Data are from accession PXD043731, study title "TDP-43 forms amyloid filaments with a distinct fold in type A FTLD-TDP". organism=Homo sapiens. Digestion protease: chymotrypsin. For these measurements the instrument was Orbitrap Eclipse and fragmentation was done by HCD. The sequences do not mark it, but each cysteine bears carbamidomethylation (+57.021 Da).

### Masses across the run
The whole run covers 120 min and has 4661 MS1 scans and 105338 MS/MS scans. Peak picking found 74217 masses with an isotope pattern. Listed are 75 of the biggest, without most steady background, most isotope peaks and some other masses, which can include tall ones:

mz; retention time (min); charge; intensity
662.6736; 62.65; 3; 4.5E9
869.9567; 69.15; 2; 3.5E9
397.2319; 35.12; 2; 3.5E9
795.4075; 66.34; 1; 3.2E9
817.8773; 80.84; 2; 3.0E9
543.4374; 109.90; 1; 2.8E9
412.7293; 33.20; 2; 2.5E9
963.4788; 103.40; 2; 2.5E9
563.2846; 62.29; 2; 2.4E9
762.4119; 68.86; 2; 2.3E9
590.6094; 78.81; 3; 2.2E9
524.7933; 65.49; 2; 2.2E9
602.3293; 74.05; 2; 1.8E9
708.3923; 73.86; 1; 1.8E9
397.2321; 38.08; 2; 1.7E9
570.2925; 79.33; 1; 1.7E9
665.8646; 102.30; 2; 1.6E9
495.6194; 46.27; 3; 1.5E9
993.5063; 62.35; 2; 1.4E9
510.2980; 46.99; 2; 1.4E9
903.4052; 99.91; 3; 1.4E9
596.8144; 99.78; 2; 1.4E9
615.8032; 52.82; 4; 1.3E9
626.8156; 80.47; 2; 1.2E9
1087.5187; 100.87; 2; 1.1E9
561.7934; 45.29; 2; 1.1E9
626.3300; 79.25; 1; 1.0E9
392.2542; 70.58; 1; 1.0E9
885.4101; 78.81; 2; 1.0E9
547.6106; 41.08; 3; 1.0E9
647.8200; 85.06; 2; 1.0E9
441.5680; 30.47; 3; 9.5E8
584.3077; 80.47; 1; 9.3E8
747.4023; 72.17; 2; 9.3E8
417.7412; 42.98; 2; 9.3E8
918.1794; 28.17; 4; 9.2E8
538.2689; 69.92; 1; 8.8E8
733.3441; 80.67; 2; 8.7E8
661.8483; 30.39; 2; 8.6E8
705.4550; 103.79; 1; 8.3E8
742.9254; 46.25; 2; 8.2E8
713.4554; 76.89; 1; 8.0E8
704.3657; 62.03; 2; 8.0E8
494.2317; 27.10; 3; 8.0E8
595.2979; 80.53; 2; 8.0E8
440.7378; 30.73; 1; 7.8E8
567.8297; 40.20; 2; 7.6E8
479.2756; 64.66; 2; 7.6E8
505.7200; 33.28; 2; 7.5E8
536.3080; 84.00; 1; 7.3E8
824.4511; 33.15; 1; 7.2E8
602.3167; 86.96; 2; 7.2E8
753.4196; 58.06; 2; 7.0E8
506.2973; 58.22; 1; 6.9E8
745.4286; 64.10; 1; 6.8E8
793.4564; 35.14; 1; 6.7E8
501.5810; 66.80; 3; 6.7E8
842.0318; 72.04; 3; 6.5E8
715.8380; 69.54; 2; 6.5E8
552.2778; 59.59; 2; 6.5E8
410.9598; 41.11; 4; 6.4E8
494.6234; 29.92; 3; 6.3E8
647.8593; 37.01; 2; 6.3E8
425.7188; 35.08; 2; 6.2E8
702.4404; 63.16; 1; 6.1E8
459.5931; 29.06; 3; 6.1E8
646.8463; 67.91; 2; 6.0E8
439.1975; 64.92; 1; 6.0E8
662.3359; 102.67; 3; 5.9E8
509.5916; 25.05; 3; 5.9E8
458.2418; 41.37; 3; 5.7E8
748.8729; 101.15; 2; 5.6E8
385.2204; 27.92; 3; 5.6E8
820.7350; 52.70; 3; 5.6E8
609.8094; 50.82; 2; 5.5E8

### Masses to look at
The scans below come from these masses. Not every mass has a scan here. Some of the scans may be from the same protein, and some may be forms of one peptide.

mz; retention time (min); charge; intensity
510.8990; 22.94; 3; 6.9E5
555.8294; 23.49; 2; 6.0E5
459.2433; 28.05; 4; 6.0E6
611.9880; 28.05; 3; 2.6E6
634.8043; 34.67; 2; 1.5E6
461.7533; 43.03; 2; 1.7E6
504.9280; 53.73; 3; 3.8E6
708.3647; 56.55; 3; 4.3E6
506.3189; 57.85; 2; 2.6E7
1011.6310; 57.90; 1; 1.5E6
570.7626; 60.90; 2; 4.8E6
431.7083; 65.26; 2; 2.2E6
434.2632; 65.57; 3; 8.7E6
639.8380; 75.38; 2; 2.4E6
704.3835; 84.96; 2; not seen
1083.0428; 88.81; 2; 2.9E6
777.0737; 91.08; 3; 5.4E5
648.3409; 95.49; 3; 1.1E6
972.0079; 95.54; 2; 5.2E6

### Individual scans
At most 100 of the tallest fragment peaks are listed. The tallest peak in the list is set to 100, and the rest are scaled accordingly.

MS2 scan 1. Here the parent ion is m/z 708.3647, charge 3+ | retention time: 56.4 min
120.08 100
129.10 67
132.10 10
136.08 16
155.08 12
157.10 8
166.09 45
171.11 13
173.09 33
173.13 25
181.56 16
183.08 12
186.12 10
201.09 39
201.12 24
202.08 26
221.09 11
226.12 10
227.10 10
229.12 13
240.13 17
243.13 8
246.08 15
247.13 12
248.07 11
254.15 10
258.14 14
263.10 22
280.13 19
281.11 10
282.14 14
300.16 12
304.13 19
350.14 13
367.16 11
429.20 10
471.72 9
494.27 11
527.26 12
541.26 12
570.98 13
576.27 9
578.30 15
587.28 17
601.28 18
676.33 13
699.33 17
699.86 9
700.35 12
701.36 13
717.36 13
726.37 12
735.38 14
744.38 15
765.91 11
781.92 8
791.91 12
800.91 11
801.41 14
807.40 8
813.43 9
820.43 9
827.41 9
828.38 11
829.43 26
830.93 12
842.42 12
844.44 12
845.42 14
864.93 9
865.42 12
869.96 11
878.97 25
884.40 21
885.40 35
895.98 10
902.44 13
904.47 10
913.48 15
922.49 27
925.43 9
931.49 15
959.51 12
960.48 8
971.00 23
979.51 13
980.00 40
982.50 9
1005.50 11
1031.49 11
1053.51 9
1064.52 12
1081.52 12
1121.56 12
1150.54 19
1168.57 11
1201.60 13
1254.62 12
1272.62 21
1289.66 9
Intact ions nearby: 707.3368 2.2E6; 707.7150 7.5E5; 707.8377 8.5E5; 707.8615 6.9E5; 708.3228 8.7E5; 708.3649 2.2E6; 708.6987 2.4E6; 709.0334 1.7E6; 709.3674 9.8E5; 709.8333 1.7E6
Peptide: EAVEKCKDAGLAKSIGVSNF
Match probability: 0.99
Annotation: 166.09 y1+; 280.13 y2+; 367.16 y3+; 922.49 y9+; 201.09 b2+; 300.16 b3+; 429.20 b4+; 845.42 b7+; 1031.49 b9+; 1201.60 b11+; 1272.62 b12+; 744.38 b14++; 800.91 b15++; 829.43 b16++; 878.97 b17++; 979.51 b19++; 263.10 y2-NH3+; 350.14 y3-NH3+; 904.47 y9-H2O+; 183.08 b2-H2O+; 282.14 b3-H2O+; 827.41 b7-H2O+; 828.38 b7-NH3+; 471.72 b8-H2O++; 1254.62 b12-H2O+; 735.38 b14-H2O++; 791.91 b15-H2O++; 820.43 b16-H2O++; 869.96 b17-H2O++; 913.48 b18-H2O++; 971.00 b19-NH3++; 173.09 a2+; 129.10 GV-CO internal; 157.10 GV internal; 171.11 AV internal; 173.13 SI-CO internal; 201.12 SI internal; 202.08 SN internal; 229.12 VE internal; 240.13 EK-H2O internal; 258.14 EK internal; 120.08 F immonium; 801.41 b15++ iso1

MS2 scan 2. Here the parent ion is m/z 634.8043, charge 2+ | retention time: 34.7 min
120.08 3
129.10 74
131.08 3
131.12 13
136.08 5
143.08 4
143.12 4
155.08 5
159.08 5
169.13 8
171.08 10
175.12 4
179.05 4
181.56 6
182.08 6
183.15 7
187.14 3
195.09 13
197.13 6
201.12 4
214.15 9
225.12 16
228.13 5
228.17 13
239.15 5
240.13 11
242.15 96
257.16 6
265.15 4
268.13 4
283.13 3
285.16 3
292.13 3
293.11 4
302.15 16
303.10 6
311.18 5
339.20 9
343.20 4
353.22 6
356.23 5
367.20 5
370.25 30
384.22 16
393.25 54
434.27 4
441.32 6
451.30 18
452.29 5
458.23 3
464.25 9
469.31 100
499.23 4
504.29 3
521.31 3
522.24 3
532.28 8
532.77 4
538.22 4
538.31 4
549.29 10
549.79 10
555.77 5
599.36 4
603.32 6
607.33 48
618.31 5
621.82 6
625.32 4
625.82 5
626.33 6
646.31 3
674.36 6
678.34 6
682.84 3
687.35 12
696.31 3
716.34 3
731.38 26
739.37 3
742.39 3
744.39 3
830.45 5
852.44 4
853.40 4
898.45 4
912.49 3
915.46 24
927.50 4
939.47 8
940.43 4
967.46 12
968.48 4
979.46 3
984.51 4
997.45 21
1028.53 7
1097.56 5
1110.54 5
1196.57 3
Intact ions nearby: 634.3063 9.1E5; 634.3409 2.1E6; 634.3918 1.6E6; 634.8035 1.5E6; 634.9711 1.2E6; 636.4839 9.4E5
Peptide: SALGSHREEPW
Match probability: 0.90
Annotation: 302.15 y2+; 716.34 y5+; 853.40 y6+; 940.43 y7+; 997.45 y8+; 499.23 y8++; 1110.54 y9+; 555.77 y9++; 159.08 b2+; 967.46 b9+; 532.77 b10++; 979.46 y8-H2O+; 131.08 a2+; 939.47 a9+

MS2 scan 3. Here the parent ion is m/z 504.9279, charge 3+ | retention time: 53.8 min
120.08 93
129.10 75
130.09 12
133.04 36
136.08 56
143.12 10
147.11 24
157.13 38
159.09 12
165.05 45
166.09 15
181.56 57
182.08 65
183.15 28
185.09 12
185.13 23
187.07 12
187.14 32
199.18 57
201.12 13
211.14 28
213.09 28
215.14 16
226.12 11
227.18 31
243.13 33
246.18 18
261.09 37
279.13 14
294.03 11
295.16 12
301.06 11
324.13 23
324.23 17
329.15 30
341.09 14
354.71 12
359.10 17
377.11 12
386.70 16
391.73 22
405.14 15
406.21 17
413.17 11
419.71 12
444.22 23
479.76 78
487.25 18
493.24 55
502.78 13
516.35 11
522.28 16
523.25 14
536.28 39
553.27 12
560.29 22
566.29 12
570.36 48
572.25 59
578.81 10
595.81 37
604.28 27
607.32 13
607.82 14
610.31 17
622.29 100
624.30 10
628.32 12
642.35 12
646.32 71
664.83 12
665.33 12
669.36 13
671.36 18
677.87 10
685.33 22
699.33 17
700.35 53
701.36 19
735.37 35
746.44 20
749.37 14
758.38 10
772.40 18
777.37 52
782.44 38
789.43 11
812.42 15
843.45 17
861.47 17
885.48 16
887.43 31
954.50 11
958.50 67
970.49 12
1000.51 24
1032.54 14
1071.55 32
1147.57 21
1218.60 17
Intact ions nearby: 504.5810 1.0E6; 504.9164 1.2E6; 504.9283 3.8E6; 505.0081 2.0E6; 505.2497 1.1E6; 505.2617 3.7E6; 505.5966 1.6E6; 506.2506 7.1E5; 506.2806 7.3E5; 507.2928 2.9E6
Peptide: IADGSVKREDIFY
Match probability: 0.99
Annotation: 182.08 y1+; 329.15 y2+; 970.49 y7+; 578.81 y9++; 607.32 y10++; 664.83 y11++; 700.35 y12++; 185.13 b2+; 444.22 b5+; 671.36 b7+; 1071.55 b10+; 536.28 b10++; 157.13 a2+; 120.08 F immonium; 136.08 Y immonium; 607.82 y10++ iso1; 665.33 y11++ iso1

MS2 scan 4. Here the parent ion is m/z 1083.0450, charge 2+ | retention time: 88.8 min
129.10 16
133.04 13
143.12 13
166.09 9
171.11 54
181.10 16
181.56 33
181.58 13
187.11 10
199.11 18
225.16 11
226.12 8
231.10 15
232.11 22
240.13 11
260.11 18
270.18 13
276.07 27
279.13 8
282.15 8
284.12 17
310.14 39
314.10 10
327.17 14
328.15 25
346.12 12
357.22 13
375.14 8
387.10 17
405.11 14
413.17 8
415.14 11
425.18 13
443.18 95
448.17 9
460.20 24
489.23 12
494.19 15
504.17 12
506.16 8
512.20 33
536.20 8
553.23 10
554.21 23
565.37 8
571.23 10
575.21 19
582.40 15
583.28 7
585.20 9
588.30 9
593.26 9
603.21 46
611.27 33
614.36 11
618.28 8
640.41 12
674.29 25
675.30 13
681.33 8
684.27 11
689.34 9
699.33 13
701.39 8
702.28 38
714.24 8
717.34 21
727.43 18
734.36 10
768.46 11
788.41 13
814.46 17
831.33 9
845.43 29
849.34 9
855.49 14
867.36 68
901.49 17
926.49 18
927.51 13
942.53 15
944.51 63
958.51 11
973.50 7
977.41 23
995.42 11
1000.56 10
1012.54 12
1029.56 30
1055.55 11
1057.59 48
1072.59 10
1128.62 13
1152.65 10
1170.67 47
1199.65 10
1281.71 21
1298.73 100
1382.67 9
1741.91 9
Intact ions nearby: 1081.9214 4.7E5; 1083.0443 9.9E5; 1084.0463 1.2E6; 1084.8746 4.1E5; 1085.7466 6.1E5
Peptide: VAVSSSGEKVLLQPTEDCVF
Match probability: 0.99
Annotation: 166.09 y1+; 867.36 y7+; 995.42 y8+; 171.11 b2+; 270.18 b3+; 357.22 b4+; 588.30 b7+; 717.34 b8+; 845.43 b9+; 944.51 b10+; 1057.59 b11+; 1170.67 b12+; 1298.73 b13+; 849.34 y7-H2O+; 977.41 y8-H2O+; 699.33 b8-H2O+; 926.49 b10-H2O+; 1152.65 b12-H2O+; 1281.71 b13-NH3+; 143.12 a2+; 689.34 a8+; 310.14 PTE-H2O internal; 327.17 QPT internal; 328.15 PTE internal; 346.12 TED internal; 375.14 DCV internal; 387.10 EDC-H2O internal; 405.11 EDC internal; 443.18 PTED internal; 504.17 EDCV internal; 603.21 PTEDC internal; 702.28 PTEDCV internal; 133.04 C(cam) immonium

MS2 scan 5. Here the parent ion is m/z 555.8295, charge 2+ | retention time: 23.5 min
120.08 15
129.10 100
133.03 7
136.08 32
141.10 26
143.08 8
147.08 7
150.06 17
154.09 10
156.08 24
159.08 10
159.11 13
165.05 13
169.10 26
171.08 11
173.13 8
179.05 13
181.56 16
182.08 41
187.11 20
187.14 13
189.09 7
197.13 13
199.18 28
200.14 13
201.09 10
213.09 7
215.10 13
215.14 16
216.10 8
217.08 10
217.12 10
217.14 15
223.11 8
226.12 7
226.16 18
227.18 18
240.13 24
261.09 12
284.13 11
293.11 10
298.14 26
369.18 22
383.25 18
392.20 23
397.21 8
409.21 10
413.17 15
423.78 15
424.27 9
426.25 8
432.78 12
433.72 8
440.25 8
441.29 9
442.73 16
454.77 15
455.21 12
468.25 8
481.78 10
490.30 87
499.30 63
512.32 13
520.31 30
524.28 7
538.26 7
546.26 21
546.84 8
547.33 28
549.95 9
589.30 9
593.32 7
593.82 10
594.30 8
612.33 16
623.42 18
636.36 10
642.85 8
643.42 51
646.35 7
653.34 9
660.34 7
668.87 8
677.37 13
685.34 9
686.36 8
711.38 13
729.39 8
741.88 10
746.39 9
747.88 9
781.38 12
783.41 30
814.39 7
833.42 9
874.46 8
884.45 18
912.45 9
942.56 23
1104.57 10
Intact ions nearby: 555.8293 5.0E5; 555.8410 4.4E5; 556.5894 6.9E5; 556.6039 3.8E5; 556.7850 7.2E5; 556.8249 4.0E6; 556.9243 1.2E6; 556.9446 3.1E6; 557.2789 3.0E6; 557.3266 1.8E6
Peptide: APAEVPKSKAL
Match probability: 0.90
Annotation: 643.42 y6+; 942.56 y9+; 520.31 y10++; 169.10 b2+; 240.13 b3+; 369.18 b4+; 468.25 b5+; 454.77 b9++; 141.10 a2+; 440.25 a5+

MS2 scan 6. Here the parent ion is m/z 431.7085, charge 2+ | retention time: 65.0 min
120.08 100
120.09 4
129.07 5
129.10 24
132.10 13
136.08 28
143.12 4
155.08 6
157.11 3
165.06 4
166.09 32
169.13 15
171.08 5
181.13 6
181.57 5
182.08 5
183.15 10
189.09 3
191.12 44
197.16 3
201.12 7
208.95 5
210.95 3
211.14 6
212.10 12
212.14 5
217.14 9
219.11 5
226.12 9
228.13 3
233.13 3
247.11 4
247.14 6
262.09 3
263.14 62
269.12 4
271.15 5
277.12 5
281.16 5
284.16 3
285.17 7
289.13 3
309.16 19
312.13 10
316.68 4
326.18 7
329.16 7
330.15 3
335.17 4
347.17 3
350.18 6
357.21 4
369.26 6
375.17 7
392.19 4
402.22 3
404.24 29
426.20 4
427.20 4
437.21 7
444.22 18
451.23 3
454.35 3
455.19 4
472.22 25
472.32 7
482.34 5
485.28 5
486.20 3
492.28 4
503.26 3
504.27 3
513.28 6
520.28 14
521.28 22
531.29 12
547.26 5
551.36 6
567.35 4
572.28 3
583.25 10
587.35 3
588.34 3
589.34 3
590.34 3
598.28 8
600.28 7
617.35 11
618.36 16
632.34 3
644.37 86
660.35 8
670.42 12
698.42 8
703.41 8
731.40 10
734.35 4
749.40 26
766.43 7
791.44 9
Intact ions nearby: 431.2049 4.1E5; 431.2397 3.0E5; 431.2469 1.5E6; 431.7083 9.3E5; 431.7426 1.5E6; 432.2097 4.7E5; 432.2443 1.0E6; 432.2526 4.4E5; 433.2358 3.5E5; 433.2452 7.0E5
Peptide: AGPPNYPF
Match probability: 0.70
Annotation: 166.09 y1+; 263.14 y2+; 426.20 y3+; 734.35 y6+; 129.07 b2+; 226.12 b3+; 437.21 b5+; 600.28 b6+; 583.25 b6-NH3+; 572.28 a6+; 309.16 PPN internal; 375.17 PNY internal; 472.22 PPNY internal; 120.08 F immonium; 136.08 Y immonium
Likely co-fragmented peptide: AFGDRIAL (2+, m/z 431.74): 132.10 y1+; 219.11 b2+; 472.32 y4+; 547.26 b5+; 587.35 y5+; 644.37 y6+; 660.35 b6+; 791.44 y7+

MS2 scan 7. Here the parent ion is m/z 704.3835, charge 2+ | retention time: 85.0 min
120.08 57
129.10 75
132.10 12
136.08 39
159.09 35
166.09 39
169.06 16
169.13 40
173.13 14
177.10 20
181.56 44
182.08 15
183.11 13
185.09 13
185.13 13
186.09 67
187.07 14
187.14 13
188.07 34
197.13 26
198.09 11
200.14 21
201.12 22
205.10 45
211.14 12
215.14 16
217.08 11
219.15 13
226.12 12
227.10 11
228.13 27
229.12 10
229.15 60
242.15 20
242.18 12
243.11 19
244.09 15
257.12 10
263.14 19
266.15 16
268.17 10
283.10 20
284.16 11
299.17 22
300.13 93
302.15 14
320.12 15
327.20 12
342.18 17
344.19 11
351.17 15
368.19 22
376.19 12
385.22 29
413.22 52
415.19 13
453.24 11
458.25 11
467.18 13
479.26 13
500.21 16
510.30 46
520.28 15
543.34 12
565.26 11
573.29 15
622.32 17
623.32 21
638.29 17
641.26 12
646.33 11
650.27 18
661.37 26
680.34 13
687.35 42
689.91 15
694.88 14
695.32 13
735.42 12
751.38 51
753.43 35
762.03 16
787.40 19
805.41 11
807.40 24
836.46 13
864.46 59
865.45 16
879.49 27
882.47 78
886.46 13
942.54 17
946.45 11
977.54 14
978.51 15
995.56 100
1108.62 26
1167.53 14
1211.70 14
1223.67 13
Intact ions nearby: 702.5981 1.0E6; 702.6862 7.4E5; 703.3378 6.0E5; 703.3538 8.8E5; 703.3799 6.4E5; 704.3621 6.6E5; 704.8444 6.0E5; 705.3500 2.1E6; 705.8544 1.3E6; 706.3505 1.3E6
Peptide: ANNLIESGVHGALL
Match probability: 0.98
Annotation: 132.10 y1+; 510.30 y5+; 753.43 y8+; 882.47 y9+; 995.56 y10+; 186.09 b2+; 300.13 b3+; 413.22 b4+; 735.42 y8-H2O+; 864.46 y9-H2O+; 977.54 y10-H2O+; 169.06 b2-NH3+; 283.10 b3-NH3+; 573.29 b12-H2O++; 385.22 a4+; 242.15 GAL internal; 342.18 NNL internal

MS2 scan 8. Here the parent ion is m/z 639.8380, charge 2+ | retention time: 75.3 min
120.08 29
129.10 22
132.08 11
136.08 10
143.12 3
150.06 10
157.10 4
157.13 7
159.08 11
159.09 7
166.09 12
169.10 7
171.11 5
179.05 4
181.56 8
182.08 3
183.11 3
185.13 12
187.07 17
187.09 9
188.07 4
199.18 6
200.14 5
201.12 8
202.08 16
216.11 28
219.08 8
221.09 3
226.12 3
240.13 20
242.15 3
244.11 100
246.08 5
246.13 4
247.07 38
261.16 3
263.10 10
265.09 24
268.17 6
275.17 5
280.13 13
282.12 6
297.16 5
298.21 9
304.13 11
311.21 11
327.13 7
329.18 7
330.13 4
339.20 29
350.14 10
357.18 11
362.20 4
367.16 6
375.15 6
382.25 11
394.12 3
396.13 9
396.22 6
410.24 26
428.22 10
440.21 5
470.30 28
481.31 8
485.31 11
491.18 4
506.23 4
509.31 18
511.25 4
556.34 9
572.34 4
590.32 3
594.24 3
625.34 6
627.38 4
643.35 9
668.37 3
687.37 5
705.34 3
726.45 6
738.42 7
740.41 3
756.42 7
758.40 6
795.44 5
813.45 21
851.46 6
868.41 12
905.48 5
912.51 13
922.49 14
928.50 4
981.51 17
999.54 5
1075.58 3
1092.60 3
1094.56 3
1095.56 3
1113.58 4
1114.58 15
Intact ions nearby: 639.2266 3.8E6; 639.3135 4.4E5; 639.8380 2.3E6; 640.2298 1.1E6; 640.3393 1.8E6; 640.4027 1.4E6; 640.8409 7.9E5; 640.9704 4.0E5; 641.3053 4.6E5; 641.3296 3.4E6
Against scan 1, the neutral mass is about 844.41 Da lighter. Shared peaks include that scan's y1+, y2+, y3+ and y9+. Shifted by that mass: that scan's b12+ to 428.22 (b5+ here).
Peptide: DAGLAKSIGVSNF
Match probability: 0.99
Annotation: 166.09 y1+; 280.13 y2+; 367.16 y3+; 851.46 y8+; 922.49 y9+; 1092.60 y11+; 187.07 b2+; 357.18 b4+; 428.22 b5+; 643.35 b7+; 756.42 b8+; 813.45 b9+; 912.51 b10+; 999.54 b11+; 1113.58 b12+; 263.10 y2-NH3+; 350.14 y3-NH3+; 506.23 y5-NH3+; 905.48 y9-NH3+; 1075.58 y11-NH3+; 625.34 b7-H2O+; 738.42 b8-H2O+; 795.44 b9-H2O+; 1095.56 b12-H2O+; 159.08 a2+; 329.18 a4+; 242.15 AGL internal; 120.08 F immonium

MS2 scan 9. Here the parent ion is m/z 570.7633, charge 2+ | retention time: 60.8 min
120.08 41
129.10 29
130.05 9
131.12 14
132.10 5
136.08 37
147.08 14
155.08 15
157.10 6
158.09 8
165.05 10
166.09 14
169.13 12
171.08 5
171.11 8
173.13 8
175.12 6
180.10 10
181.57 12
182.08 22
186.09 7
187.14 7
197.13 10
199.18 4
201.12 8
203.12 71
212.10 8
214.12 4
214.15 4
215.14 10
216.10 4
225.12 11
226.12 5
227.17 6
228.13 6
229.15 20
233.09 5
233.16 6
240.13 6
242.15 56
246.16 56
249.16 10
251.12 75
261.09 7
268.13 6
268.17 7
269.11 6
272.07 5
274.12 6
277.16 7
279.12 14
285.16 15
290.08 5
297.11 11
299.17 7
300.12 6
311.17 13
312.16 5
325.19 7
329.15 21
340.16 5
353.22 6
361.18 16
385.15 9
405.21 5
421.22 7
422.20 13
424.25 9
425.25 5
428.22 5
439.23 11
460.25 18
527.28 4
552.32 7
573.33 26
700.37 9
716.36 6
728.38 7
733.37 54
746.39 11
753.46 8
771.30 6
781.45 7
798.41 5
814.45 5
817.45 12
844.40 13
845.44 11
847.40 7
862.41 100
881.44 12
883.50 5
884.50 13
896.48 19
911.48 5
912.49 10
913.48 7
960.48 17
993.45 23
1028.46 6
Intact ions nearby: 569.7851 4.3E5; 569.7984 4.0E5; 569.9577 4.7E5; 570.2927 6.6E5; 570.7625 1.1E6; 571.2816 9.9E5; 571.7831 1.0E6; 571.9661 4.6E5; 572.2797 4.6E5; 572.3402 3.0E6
Peptide: FMECLVDAR
Match probability: 0.99
Annotation: 175.12 y1+; 246.16 y2+; 361.18 y3+; 460.25 y4+; 573.33 y5+; 733.37 y6+; 862.41 y7+; 993.45 y8+; 279.12 b2+; 158.09 y1-NH3+; 844.40 y7-H2O+; 251.12 a2+; 120.08 F immonium

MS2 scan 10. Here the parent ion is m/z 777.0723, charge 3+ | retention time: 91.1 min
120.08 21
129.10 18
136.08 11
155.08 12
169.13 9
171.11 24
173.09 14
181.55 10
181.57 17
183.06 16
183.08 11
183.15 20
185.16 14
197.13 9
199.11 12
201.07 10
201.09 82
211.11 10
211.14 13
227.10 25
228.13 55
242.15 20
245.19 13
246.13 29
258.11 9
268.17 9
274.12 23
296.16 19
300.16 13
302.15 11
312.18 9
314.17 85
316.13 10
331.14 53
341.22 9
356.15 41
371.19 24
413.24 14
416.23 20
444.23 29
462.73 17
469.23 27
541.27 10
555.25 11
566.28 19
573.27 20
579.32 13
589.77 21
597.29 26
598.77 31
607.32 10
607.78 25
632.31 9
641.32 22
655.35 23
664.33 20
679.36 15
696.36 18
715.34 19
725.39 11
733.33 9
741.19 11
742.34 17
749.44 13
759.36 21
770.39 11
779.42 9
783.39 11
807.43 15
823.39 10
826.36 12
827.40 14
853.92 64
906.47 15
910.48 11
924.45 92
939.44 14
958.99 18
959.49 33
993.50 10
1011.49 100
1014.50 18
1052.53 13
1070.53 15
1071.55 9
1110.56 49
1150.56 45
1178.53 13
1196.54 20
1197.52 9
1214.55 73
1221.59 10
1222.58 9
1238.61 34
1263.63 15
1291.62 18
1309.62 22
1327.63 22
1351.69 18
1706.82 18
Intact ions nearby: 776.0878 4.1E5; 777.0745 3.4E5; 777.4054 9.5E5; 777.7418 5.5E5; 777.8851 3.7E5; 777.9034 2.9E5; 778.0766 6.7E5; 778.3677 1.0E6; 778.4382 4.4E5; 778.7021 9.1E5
Peptide: EALVPLPEEIQVSPGDTEIHR
Match probability: 0.99
Annotation: 312.18 y2+; 655.35 y5+; 770.39 y6+; 827.40 y7+; 924.45 y8+; 462.73 y8++; 1011.49 y9+; 1110.56 y10+; 1238.61 y11+; 1351.69 y12+; 1706.82 y15+; 853.92 y15++; 958.99 y17++; 201.09 b2+; 314.17 b3+; 413.24 b4+; 1221.59 y11-NH3+; 183.08 b2-H2O+; 296.16 b3-H2O+; 173.09 a2+; 341.22 IQV internal; 356.15 PEE internal; 371.19 EIQ internal; 469.23 LPEE internal; 566.28 PLPEE internal; 597.29 PEEIQ internal; 696.36 PEEIQV internal; 959.49 y17++ iso1

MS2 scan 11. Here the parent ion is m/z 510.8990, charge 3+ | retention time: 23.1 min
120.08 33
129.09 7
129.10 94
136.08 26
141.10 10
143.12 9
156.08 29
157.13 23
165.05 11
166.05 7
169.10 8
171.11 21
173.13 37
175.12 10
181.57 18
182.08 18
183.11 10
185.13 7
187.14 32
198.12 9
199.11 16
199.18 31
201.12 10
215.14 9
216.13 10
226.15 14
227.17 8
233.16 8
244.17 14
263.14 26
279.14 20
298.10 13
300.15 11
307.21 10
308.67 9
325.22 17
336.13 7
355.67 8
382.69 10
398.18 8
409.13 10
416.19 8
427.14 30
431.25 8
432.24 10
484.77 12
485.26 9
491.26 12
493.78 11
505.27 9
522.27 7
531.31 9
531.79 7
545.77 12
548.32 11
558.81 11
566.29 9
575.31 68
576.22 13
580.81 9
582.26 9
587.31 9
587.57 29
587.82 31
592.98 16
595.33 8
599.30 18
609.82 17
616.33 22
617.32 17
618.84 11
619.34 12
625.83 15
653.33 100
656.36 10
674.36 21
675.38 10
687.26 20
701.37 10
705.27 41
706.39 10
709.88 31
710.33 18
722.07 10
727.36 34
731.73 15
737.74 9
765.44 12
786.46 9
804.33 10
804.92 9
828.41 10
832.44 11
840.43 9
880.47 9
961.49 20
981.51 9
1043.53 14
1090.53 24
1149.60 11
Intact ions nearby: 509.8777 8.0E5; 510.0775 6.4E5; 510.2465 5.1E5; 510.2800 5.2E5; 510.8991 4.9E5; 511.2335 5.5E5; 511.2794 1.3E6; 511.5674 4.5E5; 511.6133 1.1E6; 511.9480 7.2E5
Peptide: KPVCNQVECHPY
Match probability: 0.99
Annotation: 182.08 y1+; 279.14 y2+; 416.19 y3+; 576.22 y4+; 705.27 y5+; 804.33 y6+; 226.15 b2+; 325.22 b3+; 485.26 b4+; 599.30 b5+; 300.15 b5++; 727.36 b6+; 687.26 y5-H2O+; 307.21 b3-H2O+; 582.26 b5-NH3+; 710.33 b6-NH3+; 355.67 b6-NH3++; 136.08 Y immonium

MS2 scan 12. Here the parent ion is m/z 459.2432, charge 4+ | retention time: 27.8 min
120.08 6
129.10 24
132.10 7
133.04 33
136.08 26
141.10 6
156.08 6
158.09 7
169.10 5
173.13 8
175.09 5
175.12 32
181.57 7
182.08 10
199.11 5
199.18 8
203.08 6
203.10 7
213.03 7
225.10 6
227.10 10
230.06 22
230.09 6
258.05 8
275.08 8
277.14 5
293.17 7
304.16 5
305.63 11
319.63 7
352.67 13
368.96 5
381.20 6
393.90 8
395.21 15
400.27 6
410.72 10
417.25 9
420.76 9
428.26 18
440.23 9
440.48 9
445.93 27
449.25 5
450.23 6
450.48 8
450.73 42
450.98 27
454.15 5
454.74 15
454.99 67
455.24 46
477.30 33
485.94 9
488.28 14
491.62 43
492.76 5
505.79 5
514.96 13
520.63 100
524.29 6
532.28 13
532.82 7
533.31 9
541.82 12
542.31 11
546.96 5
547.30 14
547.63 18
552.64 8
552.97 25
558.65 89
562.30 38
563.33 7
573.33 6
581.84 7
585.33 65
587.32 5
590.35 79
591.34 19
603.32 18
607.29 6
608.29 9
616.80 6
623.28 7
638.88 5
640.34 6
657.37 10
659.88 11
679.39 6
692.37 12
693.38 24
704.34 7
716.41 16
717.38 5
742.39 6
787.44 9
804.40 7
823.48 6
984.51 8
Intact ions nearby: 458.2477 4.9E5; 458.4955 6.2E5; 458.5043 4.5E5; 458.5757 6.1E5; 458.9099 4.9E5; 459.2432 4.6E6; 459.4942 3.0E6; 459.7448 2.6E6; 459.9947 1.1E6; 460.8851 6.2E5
Peptide: CNSHRPELVRPALER
Match probability: 0.99
Annotation: 175.12 y1+; 304.16 y2+; 417.25 y3+; 488.28 y4+; 585.33 y5+; 293.17 y5++; 420.76 y7++; 477.30 y8++; 541.82 y9++; 590.35 y10++; 393.90 y10+++; 445.93 y11+++; 491.62 y12+++; 368.96 y12++++; 520.63 y13+++; 558.65 y14+++; 275.08 b2+; 158.09 y1-NH3+; 823.48 y7-NH3+; 532.82 y9-H2O++; 533.31 y9-NH3++; 659.88 y11-NH3++; 258.05 b2-NH3+; 319.63 b5-NH3++; 616.80 b10-NH3++; 133.04 a1+; 454.74 prec-H2O++++; 454.99 prec-NH3++++; 141.10 PA-CO internal; 169.10 PA internal; 199.11 PE-CO internal; 225.10 SH internal; 227.10 PE internal; 381.20 SHR internal; 455.24 prec-NH3++++ iso1

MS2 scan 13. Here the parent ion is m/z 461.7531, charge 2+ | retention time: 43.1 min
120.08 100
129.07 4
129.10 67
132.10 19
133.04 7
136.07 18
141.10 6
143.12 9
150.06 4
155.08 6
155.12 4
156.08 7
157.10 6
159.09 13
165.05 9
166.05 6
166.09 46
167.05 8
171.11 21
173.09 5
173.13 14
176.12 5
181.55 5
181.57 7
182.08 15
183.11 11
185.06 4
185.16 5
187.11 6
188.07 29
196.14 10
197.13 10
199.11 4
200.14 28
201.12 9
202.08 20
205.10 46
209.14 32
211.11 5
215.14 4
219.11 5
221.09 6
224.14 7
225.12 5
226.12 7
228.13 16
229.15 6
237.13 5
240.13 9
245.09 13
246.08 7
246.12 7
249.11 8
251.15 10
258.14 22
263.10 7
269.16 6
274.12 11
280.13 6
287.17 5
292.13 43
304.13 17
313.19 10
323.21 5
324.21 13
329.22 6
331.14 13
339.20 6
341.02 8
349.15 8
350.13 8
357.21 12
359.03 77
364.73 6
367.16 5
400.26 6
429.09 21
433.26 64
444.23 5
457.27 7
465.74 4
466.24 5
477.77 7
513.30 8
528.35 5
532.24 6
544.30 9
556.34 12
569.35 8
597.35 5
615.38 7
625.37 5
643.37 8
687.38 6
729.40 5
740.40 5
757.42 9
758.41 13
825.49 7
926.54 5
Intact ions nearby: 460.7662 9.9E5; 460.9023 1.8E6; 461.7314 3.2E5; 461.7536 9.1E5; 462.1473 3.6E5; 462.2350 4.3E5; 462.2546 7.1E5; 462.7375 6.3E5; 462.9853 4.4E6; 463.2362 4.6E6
Against scan 8, the neutral mass is about 356.17 Da lighter. The peaks in common include scan 8's y1+, y2+ and y3+. Shifted by that mass: that scan's b8+ to 400.26 (b4+ here), b9+ to 457.27 (b5+ here), b10+ to 556.34 (b6+ here), b11+ to 643.37 (b7+ here), b12+ to 757.42 (b8+ here).
Peptide: AKSIGVSNF
Match probability: 0.99
Annotation: 166.09 y1+; 280.13 y2+; 367.16 y3+; 466.24 y4+; 200.14 b2+; 287.17 b3+; 400.26 b4+; 457.27 b5+; 556.34 b6+; 643.37 b7+; 757.42 b8+; 263.10 y2-NH3+; 349.15 y3-H2O+; 350.13 y3-NH3+; 183.11 b2-NH3+; 269.16 b3-H2O+; 625.37 b7-H2O+; 313.19 b7-H2O++; 740.40 b8-NH3+; 528.35 a6+; 615.38 a7+; 240.13 SIG-H2O internal; 258.14 SIG internal; 329.22 KSI internal; 357.21 SIGV internal; 120.08 F immonium

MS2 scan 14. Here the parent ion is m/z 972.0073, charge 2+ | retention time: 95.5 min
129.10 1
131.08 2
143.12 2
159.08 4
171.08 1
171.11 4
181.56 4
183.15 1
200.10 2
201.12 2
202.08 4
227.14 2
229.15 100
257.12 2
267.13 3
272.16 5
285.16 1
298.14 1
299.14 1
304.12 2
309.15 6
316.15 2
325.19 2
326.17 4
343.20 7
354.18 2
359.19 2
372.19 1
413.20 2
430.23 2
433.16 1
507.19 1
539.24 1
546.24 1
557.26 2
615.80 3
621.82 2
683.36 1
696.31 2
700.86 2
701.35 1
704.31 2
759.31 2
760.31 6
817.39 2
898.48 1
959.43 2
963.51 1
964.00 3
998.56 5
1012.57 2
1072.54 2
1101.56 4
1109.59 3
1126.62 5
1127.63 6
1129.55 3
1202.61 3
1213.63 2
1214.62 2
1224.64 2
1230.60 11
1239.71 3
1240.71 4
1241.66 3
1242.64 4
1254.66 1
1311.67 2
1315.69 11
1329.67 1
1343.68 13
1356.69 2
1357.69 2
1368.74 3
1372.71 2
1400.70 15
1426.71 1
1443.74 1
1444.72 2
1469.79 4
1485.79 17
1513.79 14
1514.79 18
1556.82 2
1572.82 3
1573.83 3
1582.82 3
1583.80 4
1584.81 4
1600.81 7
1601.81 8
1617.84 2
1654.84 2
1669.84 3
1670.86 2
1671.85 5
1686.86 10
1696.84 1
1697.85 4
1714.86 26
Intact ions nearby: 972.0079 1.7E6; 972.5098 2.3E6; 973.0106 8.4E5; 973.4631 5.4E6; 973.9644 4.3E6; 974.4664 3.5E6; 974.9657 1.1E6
Peptide: SALSDTEIQREIGISNPL
Match probability: 0.99
Annotation: 229.15 y2+; 343.20 y3+; 430.23 y4+; 998.56 y9+; 1126.62 y10+; 1239.71 y11+; 1368.74 y12+; 1469.79 y13+; 1584.81 y14+; 1671.85 y15+; 159.08 b2+; 272.16 b3+; 359.19 b4+; 704.31 b7+; 817.39 b8+; 1101.56 b10+; 1230.60 b11+; 615.80 b11++; 1343.68 b12+; 1400.70 b13+; 700.86 b13++; 1513.79 b14+; 1600.81 b15+; 1714.86 b16+; 325.19 y3-H2O+; 326.17 y3-NH3+; 413.20 y4-NH3+; 1109.59 y10-NH3+; 1654.84 y15-NH3+; 557.26 b6-H2O+; 1582.82 b15-H2O+; 1583.80 b15-NH3+; 1696.84 b16-H2O+; 1697.85 b16-NH3+; 131.08 a2+; 1202.61 a11+; 1315.69 a12+; 1372.71 a13+; 1485.79 a14+; 1572.82 a15+; 1686.86 a16+; 963.51 prec-NH3++; 143.12 IG-CO internal; 171.11 IG internal; 201.12 LS internal; 202.08 SN internal; 299.14 SNP internal; 304.12 SDT internal; 316.15 LSD internal; 372.19 GISN internal; 433.16 SDTE internal; 964.00 prec-NH3++ iso1; 1127.63 y10+ iso1; 1240.71 y11+ iso1; 1514.79 b14+ iso1; 1573.83 a15+ iso1; 1601.81 b15+ iso1

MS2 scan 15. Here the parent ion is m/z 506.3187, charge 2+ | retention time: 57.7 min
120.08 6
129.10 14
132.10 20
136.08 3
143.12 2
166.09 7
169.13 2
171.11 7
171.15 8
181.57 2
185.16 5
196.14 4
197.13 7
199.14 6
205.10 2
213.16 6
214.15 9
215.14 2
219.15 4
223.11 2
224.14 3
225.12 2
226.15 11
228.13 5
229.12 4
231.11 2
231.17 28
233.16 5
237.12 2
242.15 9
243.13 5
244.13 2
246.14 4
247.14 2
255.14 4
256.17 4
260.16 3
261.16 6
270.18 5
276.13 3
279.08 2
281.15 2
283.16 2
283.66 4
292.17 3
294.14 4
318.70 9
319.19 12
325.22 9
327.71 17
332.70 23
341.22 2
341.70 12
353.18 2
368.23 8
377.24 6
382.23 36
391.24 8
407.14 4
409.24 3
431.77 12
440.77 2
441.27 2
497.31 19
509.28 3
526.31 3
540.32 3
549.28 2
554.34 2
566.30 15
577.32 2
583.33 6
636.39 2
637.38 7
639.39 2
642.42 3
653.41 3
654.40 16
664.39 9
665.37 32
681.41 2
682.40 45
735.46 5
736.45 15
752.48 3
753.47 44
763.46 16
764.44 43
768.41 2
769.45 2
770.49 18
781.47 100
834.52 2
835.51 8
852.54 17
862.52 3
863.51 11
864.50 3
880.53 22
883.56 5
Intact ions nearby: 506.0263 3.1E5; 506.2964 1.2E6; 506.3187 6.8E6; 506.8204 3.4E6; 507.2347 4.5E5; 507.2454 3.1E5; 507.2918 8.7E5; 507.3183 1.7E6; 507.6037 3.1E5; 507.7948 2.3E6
Peptide: QLQRGVVVL
Match probability: 0.99
Annotation: 132.10 y1+; 231.17 y2+; 642.42 y6+; 770.49 y7+; 883.56 y8+; 242.15 b2+; 526.31 b4+; 583.33 b5+; 292.17 b5++; 682.40 b6+; 341.70 b6++; 781.47 b7+; 391.24 b7++; 880.53 b8+; 440.77 b8++; 213.16 y2-H2O+; 224.14 b2-H2O+; 225.12 b2-NH3+; 353.18 b3-NH3+; 509.28 b4-NH3+; 255.14 b4-NH3++; 566.30 b5-NH3+; 283.16 b5-H2O++; 283.66 b5-NH3++; 664.39 b6-H2O+; 665.37 b6-NH3+; 332.70 b6-H2O++; 763.46 b7-H2O+; 764.44 b7-NH3+; 382.23 b7-H2O++; 862.52 b8-H2O+; 863.51 b8-NH3+; 431.77 b8-H2O++; 214.15 a2+; 654.40 a6+; 753.47 a7+; 852.54 a8+; 497.31 prec-H2O++; 171.15 VV-CO internal; 199.14 VV internal; 256.17 GVV internal

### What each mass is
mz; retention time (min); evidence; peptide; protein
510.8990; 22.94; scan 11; KPVCNQVECHPY; AKR1C1 (or a close relative)
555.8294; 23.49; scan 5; APAEVPKSKAL; AKR1C1 (or a close relative)
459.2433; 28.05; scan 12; CNSHRPELVRPALER; AKR1C1
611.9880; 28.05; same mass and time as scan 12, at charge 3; CNSHRPELVRPALER; AKR1C1
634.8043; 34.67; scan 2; SALGSHREEPW; AKR1C1 (or a close relative)
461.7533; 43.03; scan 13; AKSIGVSNF; AKR1C1 (or a close relative)
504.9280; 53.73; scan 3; IADGSVKREDIFY; AKR1C1 (or a close relative)
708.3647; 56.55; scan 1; EAVEKCKDAGLAKSIGVSNF; AKR1C1
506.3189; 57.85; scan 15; QLQRGVVVL; AKR1C1 (or a close relative)
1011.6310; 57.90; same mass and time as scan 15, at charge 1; QLQRGVVVL; AKR1C1 (or a close relative)
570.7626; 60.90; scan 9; FMECLVDAR; PPFIA1 (or a close relative)
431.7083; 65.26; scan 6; AGPPNYPF (uncertain); AKR1C1 (or a close relative), if the peptide is right
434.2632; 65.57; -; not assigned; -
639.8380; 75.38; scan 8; DAGLAKSIGVSNF; AKR1C1 (or a close relative)
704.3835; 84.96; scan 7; ANNLIESGVHGALL; PPFIA1
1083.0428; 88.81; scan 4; VAVSSSGEKVLLQPTEDCVF; RAPGEFL1
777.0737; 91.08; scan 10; EALVPLPEEIQVSPGDTEIHR; RAPGEFL1
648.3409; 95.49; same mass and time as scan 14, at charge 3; SALSDTEIQREIGISNPL; PPFIA1 (or a close relative)
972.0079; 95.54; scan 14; SALSDTEIQREIGISNPL; PPFIA1 (or a close relative)

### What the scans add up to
- Scans 1, 2, 3, 5, 8, 11, 12, 13 and 15: 9 peptides of Aldo-keto reductase family 1 member C1 (AKR1C1, Q04828). These scans cover residues 25-35, 69-81, 87-101, 149-168, 185-196, 217-227 and 260-268 of its 323 residues. 7 of the peptides could also come from a close relative. Scan 6 may belong here too.
- Scans 4 and 10: 2 peptides of Rap guanine nucleotide exchange factor-like 1 (RAPGEFL1, Q9UHV5). These scans cover residues 365-384 and 402-422 of its 662 residues.
- Scans 7, 9 and 14: 3 peptides of Liprin-alpha-1 (PPFIA1, Q13136). These scans cover residues 912-929, 984-992 and 1069-1082 of its 1202 residues. 2 of the peptides could also come from a close relative.